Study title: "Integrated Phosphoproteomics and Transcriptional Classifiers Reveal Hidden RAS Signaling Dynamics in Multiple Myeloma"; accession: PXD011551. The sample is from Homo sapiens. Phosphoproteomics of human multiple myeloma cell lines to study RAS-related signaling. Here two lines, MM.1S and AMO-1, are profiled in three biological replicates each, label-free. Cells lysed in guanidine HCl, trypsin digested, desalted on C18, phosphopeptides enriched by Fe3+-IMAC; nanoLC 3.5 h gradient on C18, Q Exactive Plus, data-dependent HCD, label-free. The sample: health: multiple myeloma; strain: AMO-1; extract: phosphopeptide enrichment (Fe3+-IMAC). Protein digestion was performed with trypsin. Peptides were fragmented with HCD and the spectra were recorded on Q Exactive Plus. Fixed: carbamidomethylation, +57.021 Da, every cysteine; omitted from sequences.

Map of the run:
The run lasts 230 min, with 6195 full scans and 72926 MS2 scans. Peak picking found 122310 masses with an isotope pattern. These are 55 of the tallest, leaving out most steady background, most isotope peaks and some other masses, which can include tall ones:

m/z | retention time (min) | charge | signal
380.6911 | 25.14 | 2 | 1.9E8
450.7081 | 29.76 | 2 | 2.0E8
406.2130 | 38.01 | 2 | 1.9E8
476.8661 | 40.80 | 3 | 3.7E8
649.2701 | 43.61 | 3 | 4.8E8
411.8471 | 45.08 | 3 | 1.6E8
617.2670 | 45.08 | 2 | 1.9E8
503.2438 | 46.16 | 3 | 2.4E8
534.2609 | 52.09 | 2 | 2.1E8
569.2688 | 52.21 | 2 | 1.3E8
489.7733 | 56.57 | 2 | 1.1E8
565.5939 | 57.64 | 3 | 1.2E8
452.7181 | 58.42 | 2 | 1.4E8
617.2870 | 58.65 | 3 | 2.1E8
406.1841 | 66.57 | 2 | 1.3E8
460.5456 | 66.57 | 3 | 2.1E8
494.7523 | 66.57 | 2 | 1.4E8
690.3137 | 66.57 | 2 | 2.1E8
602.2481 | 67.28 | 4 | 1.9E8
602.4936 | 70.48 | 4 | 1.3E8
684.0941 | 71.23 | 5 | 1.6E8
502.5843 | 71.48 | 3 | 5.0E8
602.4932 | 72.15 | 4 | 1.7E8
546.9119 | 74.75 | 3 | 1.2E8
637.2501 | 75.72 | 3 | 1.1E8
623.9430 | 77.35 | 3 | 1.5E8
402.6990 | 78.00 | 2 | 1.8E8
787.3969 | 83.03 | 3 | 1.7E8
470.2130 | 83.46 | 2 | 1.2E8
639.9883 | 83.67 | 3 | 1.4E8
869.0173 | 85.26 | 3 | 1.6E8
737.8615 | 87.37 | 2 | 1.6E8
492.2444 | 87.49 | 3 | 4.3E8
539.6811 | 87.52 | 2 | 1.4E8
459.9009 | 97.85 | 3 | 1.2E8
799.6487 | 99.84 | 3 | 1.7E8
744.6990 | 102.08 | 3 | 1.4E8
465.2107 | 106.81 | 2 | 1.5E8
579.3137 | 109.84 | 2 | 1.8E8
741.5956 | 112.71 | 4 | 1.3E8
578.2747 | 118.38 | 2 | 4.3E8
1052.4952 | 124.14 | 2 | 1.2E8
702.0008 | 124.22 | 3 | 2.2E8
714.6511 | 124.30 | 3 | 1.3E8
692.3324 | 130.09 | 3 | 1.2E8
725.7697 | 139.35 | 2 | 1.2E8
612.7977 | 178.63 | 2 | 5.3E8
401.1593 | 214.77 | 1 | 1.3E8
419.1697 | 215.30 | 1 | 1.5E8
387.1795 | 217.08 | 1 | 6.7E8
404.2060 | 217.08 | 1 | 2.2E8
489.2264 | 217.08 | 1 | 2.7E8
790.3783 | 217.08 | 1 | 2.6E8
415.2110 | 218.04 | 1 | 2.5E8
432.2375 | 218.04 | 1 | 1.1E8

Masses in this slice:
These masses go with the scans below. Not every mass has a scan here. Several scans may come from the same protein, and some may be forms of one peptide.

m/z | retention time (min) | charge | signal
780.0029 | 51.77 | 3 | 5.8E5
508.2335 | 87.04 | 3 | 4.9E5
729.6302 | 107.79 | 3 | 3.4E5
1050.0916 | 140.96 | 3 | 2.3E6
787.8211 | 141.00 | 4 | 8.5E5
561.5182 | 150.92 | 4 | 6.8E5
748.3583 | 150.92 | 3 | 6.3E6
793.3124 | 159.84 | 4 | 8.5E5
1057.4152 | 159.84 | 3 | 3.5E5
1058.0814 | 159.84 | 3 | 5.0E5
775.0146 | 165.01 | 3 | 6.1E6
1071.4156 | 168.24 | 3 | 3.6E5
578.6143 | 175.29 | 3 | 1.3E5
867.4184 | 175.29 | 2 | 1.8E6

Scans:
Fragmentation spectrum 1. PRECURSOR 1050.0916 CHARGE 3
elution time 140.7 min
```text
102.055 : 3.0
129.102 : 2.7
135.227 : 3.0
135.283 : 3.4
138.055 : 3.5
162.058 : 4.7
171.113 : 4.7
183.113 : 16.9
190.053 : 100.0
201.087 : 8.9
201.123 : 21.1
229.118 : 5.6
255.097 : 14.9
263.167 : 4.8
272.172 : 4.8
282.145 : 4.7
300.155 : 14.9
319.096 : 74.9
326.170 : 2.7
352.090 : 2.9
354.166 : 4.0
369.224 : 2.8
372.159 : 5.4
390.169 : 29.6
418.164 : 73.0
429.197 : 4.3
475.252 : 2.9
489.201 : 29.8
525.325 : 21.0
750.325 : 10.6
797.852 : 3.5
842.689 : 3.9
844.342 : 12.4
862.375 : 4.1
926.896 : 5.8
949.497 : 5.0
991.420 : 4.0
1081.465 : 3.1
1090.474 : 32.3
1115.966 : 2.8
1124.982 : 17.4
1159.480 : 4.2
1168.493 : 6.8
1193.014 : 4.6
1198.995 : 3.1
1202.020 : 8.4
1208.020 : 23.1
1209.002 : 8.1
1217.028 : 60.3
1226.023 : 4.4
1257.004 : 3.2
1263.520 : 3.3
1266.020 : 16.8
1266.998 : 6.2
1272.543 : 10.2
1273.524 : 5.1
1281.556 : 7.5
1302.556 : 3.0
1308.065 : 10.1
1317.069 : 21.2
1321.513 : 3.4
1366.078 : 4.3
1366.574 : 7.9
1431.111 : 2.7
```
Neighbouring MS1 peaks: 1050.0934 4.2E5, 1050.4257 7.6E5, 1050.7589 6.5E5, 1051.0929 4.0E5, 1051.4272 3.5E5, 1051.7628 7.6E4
Interpreted peaks:
ion	m/z
E immonium	102.055
a1	162.058
int. VA	171.113
b1	190.053
int. AE	201.087
int. EV-CO	201.123
int. EV	229.118
b2-CH4SO	255.097
y4++	263.167
y2	272.172
int. EVA-H2O	282.145
int. EVA	300.155
b2	319.096
int. PSS[Phospho]	352.090
b3-CH4SO	354.166
a3	390.169
b3	418.164
int. EVAE	429.197
y8++	475.252
b4	489.201
y4	525.325
y13++	797.852
y14++	862.375
y15++	926.896
y8	949.497
y16++	991.420
y18-H2O++	1081.465
y18++	1090.474
y19-H3PO4++	1124.982
y20-H3PO4++	1168.493
y21-H3PO4++	1217.028
y21-H2O++	1257.004
y21++	1266.020
y22-H3PO4++	1281.556
y23-H3PO4++	1317.069
y25-H3PO4++	1431.111
Proposed peptides:
  [Acetyl]-M[Oxidation]EVAEPSS[Phospho]PTEEEEEEEEHSAEPRPR - 95%
Protein: BRISC and BRCA1-A complex member 1 (BABAM1, Q9NWV8)

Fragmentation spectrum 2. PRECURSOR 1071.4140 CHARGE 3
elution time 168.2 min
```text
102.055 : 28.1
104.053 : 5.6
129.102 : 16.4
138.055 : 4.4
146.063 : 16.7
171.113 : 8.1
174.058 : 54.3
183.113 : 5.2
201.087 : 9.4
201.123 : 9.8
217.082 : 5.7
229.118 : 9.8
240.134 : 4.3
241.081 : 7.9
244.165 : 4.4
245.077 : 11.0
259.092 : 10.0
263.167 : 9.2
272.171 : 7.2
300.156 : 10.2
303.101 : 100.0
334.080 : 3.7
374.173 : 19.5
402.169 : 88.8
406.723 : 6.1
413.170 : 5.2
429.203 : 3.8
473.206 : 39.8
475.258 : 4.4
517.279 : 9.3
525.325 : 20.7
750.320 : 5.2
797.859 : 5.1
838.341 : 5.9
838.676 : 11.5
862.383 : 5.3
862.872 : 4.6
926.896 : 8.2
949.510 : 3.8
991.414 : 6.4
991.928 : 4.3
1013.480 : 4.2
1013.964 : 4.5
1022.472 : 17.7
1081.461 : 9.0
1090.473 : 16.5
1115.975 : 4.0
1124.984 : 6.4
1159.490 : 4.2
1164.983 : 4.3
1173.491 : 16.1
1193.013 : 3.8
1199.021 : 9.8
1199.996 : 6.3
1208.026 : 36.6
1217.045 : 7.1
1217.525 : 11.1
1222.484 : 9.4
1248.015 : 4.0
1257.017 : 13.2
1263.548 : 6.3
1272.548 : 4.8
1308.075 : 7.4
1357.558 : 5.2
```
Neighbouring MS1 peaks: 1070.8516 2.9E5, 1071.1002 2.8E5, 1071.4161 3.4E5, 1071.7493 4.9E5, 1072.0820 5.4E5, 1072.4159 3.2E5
Relative to scan 1, the neutral mass is about 63.97 Da heavier. The peaks in common include that scan's y4, y4++, y8++, y13++, y14++, y15++, y16++ and y18++.
Interpreted peaks:
ion	m/z
E immonium	102.055
M immonium	104.053
a1	146.063
int. VA	171.113
b1	174.058
int. AE	201.087
int. EV-CO	201.123
int. EV	229.118
int. EE-H2O	241.081
int. EE	259.092
y4++	263.167
y2	272.171
int. EVA	300.156
b2	303.101
a3	374.173
b3	402.169
y7++	406.723
b4	473.206
y8++	475.258
y4	525.325
y13++	797.859
y14++	862.383
y15++	926.896
y16++	991.414
y18-H2O++	1081.461
y18++	1090.473
y19-H3PO4++	1124.984
y21-H3PO4++	1257.017
Proposed peptides:
  [Acetyl]-MEVAEPS[Phospho]S[Phospho]PTEEEEEEEEHSAEPRPR - 95%
Protein: BRISC and BRCA1-A complex member 1 (BABAM1, Q9NWV8)

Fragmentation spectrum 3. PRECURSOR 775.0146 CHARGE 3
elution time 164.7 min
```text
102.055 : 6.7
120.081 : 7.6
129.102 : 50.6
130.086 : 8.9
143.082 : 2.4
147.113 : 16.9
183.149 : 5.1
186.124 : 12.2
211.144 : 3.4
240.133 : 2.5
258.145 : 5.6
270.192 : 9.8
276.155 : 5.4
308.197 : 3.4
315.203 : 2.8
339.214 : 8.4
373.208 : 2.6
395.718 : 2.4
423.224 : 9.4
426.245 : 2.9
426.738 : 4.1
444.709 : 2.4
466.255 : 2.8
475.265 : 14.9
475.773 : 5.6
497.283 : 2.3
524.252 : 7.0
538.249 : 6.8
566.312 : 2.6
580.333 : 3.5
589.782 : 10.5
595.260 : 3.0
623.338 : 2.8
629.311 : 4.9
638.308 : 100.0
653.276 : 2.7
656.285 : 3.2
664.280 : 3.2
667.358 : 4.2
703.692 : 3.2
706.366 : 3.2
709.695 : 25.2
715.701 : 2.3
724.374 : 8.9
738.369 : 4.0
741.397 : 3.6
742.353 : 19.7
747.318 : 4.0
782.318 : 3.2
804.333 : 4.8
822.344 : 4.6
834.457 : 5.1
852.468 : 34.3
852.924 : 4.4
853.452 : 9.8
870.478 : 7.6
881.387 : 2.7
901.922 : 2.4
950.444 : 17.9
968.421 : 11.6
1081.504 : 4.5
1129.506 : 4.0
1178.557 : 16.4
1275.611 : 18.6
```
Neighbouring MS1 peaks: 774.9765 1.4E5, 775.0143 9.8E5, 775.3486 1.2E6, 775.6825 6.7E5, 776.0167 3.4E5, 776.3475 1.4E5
Interpreted peaks:
ion	m/z
E immonium	102.055
F immonium	120.081
y1-H2O	129.102
y1-NH3	130.086
y1	147.113
int. PL-CO	183.149
int. GK	186.124
int. PL	211.144
y2-H2O	258.145
b2	270.192
y2	276.155
int. PPL	308.197
b3-H3PO4	339.214
y3	423.224
b4-H3PO4	426.245
b5-H3PO4	497.283
b10-H3PO4++	524.252
y4	538.249
y10++	589.782
b5	595.260
int. PPLSVE	623.338
y11++	638.308
y5	653.276
b6-H3PO4	664.280
p-H3PO4+++	742.353
y6	782.318
b8-H3PO4	822.344
y7	881.387
b17-H3PO4++	901.922
b9-H3PO4	950.444
y8	968.421
y9	1081.504
y10	1178.557
y11	1275.611
Proposed peptides:
  RLS[Phospho]SAS[Phospho]TGKPPLSVEDDFEK - 60%
  RLSS[Phospho]AS[Phospho]TGKPPLSVEDDFEK - 20%
  RLS[Phospho]SAST[Phospho]GKPPLSVEDDFEK - 10%
Positional isomers that this scan does not fully resolve.
Protein: Zinc finger CCCH domain-containing protein 11A (ZC3H11A, O75152) (or a close relative)

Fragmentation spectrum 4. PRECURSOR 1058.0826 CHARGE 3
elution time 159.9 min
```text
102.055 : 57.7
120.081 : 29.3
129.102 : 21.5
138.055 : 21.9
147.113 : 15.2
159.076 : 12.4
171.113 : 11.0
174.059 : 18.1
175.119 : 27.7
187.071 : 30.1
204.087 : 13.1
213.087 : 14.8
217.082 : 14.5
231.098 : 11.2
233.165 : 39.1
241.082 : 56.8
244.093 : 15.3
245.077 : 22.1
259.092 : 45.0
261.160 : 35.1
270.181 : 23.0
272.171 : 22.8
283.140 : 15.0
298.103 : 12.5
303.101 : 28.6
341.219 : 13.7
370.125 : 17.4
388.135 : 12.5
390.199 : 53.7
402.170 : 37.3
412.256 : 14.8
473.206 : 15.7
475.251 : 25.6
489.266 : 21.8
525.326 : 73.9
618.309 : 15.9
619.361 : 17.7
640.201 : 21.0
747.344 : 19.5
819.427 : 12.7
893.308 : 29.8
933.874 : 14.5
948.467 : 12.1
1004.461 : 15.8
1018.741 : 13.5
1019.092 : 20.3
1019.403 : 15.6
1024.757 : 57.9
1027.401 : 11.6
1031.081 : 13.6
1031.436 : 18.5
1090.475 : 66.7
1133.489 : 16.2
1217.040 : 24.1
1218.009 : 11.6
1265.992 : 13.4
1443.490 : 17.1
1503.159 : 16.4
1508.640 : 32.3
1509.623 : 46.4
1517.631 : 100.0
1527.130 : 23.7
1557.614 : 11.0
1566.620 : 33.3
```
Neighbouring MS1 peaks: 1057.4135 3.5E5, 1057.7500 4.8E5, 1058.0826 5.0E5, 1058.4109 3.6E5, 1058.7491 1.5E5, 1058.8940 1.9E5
Interpreted peaks:
ion	m/z
E immonium	102.055
y1	175.119
y2	272.171
y8++	475.251
y4	525.326
b8-H3PO4	893.308
p-H3PO4+++	1024.757
y18++	1090.475
Proposed peptides:
  MEVAEPS[Phospho]S[Phospho]PTEEEEEEEEHSAEPRPR at M+2 - 60%
Protein: BRISC and BRCA1-A complex member 1 (BABAM1, Q9NWV8), if the peptide is right

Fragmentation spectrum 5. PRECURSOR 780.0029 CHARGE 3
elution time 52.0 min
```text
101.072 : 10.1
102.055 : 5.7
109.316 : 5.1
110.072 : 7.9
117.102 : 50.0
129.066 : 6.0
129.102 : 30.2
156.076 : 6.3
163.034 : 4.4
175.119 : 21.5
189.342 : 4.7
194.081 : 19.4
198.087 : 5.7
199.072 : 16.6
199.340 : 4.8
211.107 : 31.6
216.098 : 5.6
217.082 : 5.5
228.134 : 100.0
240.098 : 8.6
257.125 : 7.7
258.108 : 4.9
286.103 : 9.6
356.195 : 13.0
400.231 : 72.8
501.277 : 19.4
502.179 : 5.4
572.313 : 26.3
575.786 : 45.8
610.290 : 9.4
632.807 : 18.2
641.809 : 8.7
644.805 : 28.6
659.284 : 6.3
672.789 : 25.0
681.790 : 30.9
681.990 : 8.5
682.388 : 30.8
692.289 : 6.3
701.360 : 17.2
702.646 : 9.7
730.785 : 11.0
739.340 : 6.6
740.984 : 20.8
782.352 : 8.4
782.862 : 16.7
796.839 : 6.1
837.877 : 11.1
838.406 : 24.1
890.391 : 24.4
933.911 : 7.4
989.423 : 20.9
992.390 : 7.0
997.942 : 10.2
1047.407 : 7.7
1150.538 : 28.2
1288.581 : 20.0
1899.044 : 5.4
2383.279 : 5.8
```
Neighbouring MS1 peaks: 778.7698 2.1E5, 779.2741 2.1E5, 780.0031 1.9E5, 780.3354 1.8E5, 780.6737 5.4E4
Interpreted peaks:
ion	m/z
Q immonium	101.072
E immonium	102.055
H immonium	110.072
int. GA	129.066
y1	175.119
int. QS-H2O	198.087
int. SE-H2O	199.072
b2-NH3	211.107
int. QS	216.098
int. SE	217.082
b2	228.134
int. QQ	257.125
b3	356.195
y4	400.231
y5	501.277
y6	572.313
y11++	575.786
y12-H3PO4++	610.290
y12++	659.284
y7	701.360
y15++	796.839
y8	838.406
b20-H3PO4++	997.942
Proposed peptides:
  VQQSSESSTSS[Phospho]PSQHEATPGAR - 95%
Protein: Zinc finger CCCH domain-containing protein 11A (ZC3H11A, O75152) (or a close relative)

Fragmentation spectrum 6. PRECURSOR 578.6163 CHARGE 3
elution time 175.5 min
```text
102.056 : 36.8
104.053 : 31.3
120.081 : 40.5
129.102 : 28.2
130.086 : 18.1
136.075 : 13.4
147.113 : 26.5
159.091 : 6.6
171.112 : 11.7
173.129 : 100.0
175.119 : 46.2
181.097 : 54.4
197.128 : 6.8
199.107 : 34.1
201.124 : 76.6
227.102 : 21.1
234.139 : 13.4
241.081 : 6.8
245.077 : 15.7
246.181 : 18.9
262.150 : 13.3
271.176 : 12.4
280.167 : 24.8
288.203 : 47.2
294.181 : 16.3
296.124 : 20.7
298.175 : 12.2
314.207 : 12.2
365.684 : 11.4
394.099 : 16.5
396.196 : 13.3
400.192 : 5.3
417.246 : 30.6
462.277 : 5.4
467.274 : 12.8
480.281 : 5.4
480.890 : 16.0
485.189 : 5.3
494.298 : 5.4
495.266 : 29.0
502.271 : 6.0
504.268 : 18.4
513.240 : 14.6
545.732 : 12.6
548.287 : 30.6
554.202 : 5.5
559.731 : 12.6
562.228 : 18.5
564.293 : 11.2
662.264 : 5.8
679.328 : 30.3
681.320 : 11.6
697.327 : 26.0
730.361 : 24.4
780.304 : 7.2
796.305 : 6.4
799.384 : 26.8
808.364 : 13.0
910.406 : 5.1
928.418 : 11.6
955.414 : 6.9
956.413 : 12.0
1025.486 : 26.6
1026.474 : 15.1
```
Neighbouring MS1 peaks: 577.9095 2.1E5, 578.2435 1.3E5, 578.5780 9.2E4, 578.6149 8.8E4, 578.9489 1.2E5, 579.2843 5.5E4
Interpreted peaks:
ion	m/z
E immonium	102.056
y1-H2O	129.102
y1-NH3	130.086
y1	147.113
a2	173.129
b2	201.124
y2	246.181
int. PTV-H2O	280.167
int. PTV	298.175
b3	314.207
y6++	365.684
int. PES[Phospho]	394.099
y7-H3PO4++	400.192
int. PEEE	485.189
b5-H2O	494.298
y4	504.268
y9-H3PO4++	513.240
y9++	562.228
y6	730.361
y7-H3PO4	799.384
y8-H3PO4	928.418
y9-H3PO4	1025.486
Proposed peptides:
  TVLPTVPES[Phospho]PEEEVK - 99%
Protein: Zinc finger CCCH domain-containing protein 11A (ZC3H11A, O75152)

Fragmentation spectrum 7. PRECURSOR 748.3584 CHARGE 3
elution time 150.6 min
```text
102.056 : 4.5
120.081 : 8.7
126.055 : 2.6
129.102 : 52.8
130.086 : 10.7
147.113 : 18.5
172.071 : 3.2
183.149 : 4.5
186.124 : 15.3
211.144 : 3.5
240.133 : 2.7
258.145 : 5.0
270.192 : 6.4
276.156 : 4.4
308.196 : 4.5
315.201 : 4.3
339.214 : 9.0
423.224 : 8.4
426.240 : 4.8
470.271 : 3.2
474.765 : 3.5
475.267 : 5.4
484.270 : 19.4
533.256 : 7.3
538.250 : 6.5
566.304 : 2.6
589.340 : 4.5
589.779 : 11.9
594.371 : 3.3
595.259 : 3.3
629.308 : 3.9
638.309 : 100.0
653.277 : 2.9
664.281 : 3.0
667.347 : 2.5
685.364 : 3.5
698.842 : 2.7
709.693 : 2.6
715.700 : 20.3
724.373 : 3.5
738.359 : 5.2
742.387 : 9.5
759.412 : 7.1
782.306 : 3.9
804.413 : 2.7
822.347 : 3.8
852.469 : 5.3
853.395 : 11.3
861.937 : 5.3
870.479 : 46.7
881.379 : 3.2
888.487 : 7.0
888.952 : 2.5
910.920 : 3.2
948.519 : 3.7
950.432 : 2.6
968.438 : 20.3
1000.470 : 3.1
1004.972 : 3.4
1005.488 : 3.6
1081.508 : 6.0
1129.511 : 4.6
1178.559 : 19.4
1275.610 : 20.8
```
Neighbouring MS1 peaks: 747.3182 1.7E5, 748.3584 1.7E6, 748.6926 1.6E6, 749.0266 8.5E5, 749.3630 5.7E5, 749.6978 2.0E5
Interpreted peaks:
ion	m/z
E immonium	102.056
F immonium	120.081
y1-H2O	129.102
y1-NH3	130.086
y1	147.113
int. PL-CO	183.149
int. GK	186.124
int. PL	211.144
y2-H2O	258.145
b2	270.192
y2	276.156
int. PPL	308.196
b3-H3PO4	339.214
y3	423.224
b4-H3PO4	426.240
b10-H3PO4++	484.270
b10++	533.256
y4	538.250
b12-H3PO4++	589.340
y10++	589.779
b5	595.259
y11-H2O++	629.308
y11++	638.309
y5	653.277
b6-H2O	664.281
b7-H3PO4	685.364
p-H3PO4+++	715.700
b8-H3PO4	742.387
b16-H3PO4++	804.413
b8-H2O	822.347
b17-H3PO4++	861.937
b9-H3PO4	870.479
y7	881.379
b17++	910.920
b9-H2O	950.432
y9	1081.508
y10	1178.559
y11	1275.610
Proposed peptides:
  RLS[Phospho]SASTGKPPLSVEDDFEK - 70%
  RLSS[Phospho]ASTGKPPLSVEDDFEK - 25%
Positional isomers that this scan does not fully resolve.
Protein: Zinc finger CCCH domain-containing protein 11A (ZC3H11A, O75152) (or a close relative)

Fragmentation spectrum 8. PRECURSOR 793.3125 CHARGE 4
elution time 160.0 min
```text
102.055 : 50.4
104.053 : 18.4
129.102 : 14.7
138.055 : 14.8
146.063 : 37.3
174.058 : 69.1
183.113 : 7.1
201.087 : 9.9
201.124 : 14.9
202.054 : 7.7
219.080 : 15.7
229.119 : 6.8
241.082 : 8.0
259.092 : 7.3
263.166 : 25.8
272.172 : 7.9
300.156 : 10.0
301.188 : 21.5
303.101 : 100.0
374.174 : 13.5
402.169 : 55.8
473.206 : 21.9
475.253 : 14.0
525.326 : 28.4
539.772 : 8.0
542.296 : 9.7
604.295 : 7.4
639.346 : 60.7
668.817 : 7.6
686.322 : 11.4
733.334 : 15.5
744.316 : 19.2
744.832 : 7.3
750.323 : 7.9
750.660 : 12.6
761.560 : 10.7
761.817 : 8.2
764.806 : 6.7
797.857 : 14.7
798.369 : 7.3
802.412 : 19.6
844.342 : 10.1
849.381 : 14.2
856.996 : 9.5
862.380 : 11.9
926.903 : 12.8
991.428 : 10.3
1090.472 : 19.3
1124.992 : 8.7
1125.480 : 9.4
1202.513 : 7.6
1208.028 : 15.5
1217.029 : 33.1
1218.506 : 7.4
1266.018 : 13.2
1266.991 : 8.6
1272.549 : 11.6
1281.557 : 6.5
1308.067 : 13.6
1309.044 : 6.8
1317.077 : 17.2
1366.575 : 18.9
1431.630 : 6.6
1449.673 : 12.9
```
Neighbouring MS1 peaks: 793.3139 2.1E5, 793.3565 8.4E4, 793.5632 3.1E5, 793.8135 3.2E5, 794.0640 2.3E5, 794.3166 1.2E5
Relative to scan 2, the neutral mass is about 42.00 Da lighter. Recurring here: that scan's y4, y4++, y8++, y13++, y14++, y15++, y16++ and y18++.
Interpreted peaks:
ion	m/z
E immonium	102.055
M immonium	104.053
y4++	263.166
y2	272.172
y8++	475.253
y4	525.326
y9++	539.772
y10++	604.295
y11++	668.817
y12++	733.334
y13++	797.857
y14++	862.380
y15++	926.903
y16++	991.428
y18++	1090.472
y19-H3PO4++	1124.992
Proposed peptides:
  MEVAEPS[Phospho]S[Phospho]PTEEEEEEEEHSAEPRPR - 98%
Protein: BRISC and BRCA1-A complex member 1 (BABAM1, Q9NWV8)

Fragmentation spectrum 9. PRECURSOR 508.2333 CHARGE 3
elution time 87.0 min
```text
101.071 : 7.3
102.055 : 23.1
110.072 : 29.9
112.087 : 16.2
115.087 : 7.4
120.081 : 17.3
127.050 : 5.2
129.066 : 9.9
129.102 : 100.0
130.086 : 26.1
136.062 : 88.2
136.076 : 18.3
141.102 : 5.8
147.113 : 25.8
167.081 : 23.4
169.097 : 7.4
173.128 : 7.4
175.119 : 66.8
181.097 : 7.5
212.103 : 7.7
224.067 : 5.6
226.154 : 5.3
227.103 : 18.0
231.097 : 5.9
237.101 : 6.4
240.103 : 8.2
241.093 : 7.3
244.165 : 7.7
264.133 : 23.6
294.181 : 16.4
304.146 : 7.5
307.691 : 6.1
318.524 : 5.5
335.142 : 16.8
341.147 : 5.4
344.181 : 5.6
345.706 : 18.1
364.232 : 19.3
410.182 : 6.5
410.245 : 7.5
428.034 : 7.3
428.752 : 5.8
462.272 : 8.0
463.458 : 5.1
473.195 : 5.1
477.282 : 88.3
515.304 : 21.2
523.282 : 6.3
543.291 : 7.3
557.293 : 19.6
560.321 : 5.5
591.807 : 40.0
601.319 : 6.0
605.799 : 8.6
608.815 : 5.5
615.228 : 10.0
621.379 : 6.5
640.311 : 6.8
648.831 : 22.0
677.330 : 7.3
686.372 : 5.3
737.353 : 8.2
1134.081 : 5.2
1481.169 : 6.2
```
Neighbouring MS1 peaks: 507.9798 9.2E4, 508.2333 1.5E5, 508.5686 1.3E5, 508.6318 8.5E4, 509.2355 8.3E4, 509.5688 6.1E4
Interpreted peaks:
ion	m/z
a2	101.071
E immonium	102.055
R-NH3 immonium	112.087
b2	129.066
y1	175.119
y5++	307.691
y6++	364.232
y7++	428.752
y8++	477.282
y4	515.304
y9++	557.293
y10-H3PO4++	591.807
y11-H3PO4++	648.831
y12-H3PO4++	677.330
Proposed peptides:
  AGNS[Phospho]CPELVPSRR - 99%
Protein: Transforming acidic coiled-coil-containing protein 1 (TACC1, O75410)

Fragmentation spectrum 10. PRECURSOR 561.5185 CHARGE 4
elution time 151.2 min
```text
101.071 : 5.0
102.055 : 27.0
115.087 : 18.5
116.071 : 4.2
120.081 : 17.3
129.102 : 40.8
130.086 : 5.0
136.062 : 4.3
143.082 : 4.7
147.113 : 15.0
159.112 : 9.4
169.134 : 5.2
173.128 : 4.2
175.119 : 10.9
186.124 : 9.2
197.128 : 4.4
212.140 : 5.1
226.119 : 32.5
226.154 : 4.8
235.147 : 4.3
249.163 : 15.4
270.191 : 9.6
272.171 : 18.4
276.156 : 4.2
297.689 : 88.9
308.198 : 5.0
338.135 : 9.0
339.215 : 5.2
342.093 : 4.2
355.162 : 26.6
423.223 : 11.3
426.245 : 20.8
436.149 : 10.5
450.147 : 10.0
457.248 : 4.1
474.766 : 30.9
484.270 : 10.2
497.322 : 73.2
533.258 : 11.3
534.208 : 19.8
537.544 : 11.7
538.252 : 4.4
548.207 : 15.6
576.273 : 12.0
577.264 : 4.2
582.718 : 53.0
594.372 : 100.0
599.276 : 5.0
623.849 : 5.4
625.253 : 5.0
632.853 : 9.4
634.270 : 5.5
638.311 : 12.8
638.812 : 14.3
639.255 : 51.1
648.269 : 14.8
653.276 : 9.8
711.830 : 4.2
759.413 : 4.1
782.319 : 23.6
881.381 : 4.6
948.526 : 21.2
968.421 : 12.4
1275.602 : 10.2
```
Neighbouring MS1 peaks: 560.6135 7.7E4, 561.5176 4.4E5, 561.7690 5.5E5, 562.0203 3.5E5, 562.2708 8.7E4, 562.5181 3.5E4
Interpreted peaks:
ion	m/z
E immonium	102.055
F immonium	120.081
y1-H2O	129.102
y1-NH3	130.086
y1	147.113
b2	270.191
y2	276.156
b3-H3PO4	339.215
y3	423.223
b4-H3PO4	426.245
b10-H3PO4++	484.270
b10++	533.258
y4	538.252
b13-H3PO4++	632.853
y11++	638.311
y11++ isotope	638.812
y5	653.276
y6	782.319
y7	881.381
y8	968.421
y11	1275.602
Proposed peptides:
  RLS[Phospho]SASTGKPPLSVEDDFEK - 40%
  RLSSAS[Phospho]TGKPPLSVEDDFEK - 25%
  RLSS[Phospho]ASTGKPPLSVEDDFEK - 20%
  RLSSAST[Phospho]GKPPLSVEDDFEK - 10%
Positional isomers that this scan does not fully resolve.
Protein: Zinc finger CCCH domain-containing protein 11A (ZC3H11A, O75152) (or a close relative)

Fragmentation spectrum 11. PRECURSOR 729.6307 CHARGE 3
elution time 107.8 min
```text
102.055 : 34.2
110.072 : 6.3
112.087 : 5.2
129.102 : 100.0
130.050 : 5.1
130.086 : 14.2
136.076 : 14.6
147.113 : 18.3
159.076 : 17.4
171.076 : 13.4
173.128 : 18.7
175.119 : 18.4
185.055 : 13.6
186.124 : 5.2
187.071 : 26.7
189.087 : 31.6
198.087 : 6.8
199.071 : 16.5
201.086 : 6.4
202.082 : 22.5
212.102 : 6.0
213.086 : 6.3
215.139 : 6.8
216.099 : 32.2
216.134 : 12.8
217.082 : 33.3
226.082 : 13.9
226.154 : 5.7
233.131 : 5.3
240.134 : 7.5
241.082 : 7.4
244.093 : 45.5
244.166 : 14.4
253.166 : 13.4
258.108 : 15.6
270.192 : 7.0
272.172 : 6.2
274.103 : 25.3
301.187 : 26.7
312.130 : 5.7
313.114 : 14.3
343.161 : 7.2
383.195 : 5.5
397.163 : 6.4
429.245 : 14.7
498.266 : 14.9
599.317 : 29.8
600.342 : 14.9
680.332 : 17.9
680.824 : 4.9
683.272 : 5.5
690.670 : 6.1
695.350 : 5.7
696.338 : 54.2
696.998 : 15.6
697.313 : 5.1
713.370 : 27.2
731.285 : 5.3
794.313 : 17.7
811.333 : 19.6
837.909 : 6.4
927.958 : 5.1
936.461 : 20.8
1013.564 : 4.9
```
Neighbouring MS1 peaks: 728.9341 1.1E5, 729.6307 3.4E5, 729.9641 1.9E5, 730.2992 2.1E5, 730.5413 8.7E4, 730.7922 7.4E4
Interpreted peaks:
ion	m/z
E immonium	102.055
y1-H2O	129.102
y1-NH3	130.086
y1	147.113
a2	189.087
b2-H2O	199.071
b2	217.082
int. GEG-H2O	226.082
y2-H2O	226.154
int. GEG	244.093
y2	244.166
int. GEA	258.108
b3	274.103
y3	301.187
y8-H2O++	397.163
y5	429.245
y6-H3PO4	498.266
y7-H3PO4	599.317
b8	731.285
y8-NH3	794.313
y8	811.333
Proposed peptides:
  SEGEGEAASADDGSLNTS[Phospho]GAGPK - 85%
Protein: BRISC and BRCA1-A complex member 1 (BABAM1, Q9NWV8)

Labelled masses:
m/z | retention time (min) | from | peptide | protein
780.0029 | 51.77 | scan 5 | VQQSSESSTSS[Phospho]PSQHEATPGAR | ZC3H11A (or a close relative)
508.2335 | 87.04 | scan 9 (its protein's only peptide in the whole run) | AGNS[Phospho]CPELVPSRR | TACC1 (rests on one peptide)
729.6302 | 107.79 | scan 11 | SEGEGEAASADDGSLNTS[Phospho]GAGPK | BABAM1
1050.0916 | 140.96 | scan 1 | [Acetyl]-M[Oxidation]EVAEPSS[Phospho]PTEEEEEEEEHSAEPRPR | BABAM1
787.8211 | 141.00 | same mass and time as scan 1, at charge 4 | [Acetyl]-M[Oxidation]EVAEPSS[Phospho]PTEEEEEEEEHSAEPRPR | BABAM1
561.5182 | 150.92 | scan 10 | RLS[Phospho]SASTGKPPLSVEDDFEK (site uncertain) | ZC3H11A (or a close relative)
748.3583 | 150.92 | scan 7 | RLS[Phospho]SASTGKPPLSVEDDFEK (site uncertain) | ZC3H11A (or a close relative)
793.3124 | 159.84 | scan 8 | MEVAEPS[Phospho]S[Phospho]PTEEEEEEEEHSAEPRPR | BABAM1
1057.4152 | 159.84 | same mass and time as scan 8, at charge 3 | MEVAEPS[Phospho]S[Phospho]PTEEEEEEEEHSAEPRPR | BABAM1
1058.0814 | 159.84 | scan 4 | MEVAEPS[Phospho]S[Phospho]PTEEEEEEEEHSAEPRPR at M+2 (uncertain) | BABAM1, if the peptide is right
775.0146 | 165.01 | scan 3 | RLS[Phospho]SAS[Phospho]TGKPPLSVEDDFEK (site uncertain) | ZC3H11A (or a close relative)
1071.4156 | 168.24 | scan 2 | [Acetyl]-MEVAEPS[Phospho]S[Phospho]PTEEEEEEEEHSAEPRPR | BABAM1
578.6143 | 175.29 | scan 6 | TVLPTVPES[Phospho]PEEEVK | ZC3H11A
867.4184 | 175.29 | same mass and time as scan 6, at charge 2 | TVLPTVPES[Phospho]PEEEVK | ZC3H11A

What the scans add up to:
- Scans 1, 2, 8 and 11: 2 peptides of BRISC and BRCA1-A complex member 1 (BABAM1, Q9NWV8). These scans cover residues 1-26 and 49-71 of its 329 residues. Scan 4 may belong here too.
- Scans 3, 5, 6, 7 and 10: 3 peptides of Zinc finger CCCH domain-containing protein 11A (ZC3H11A, O75152). These scans cover residues 100-114, 485-506 and 756-775 of its 810 residues. 2 of the peptides could also come from a close relative.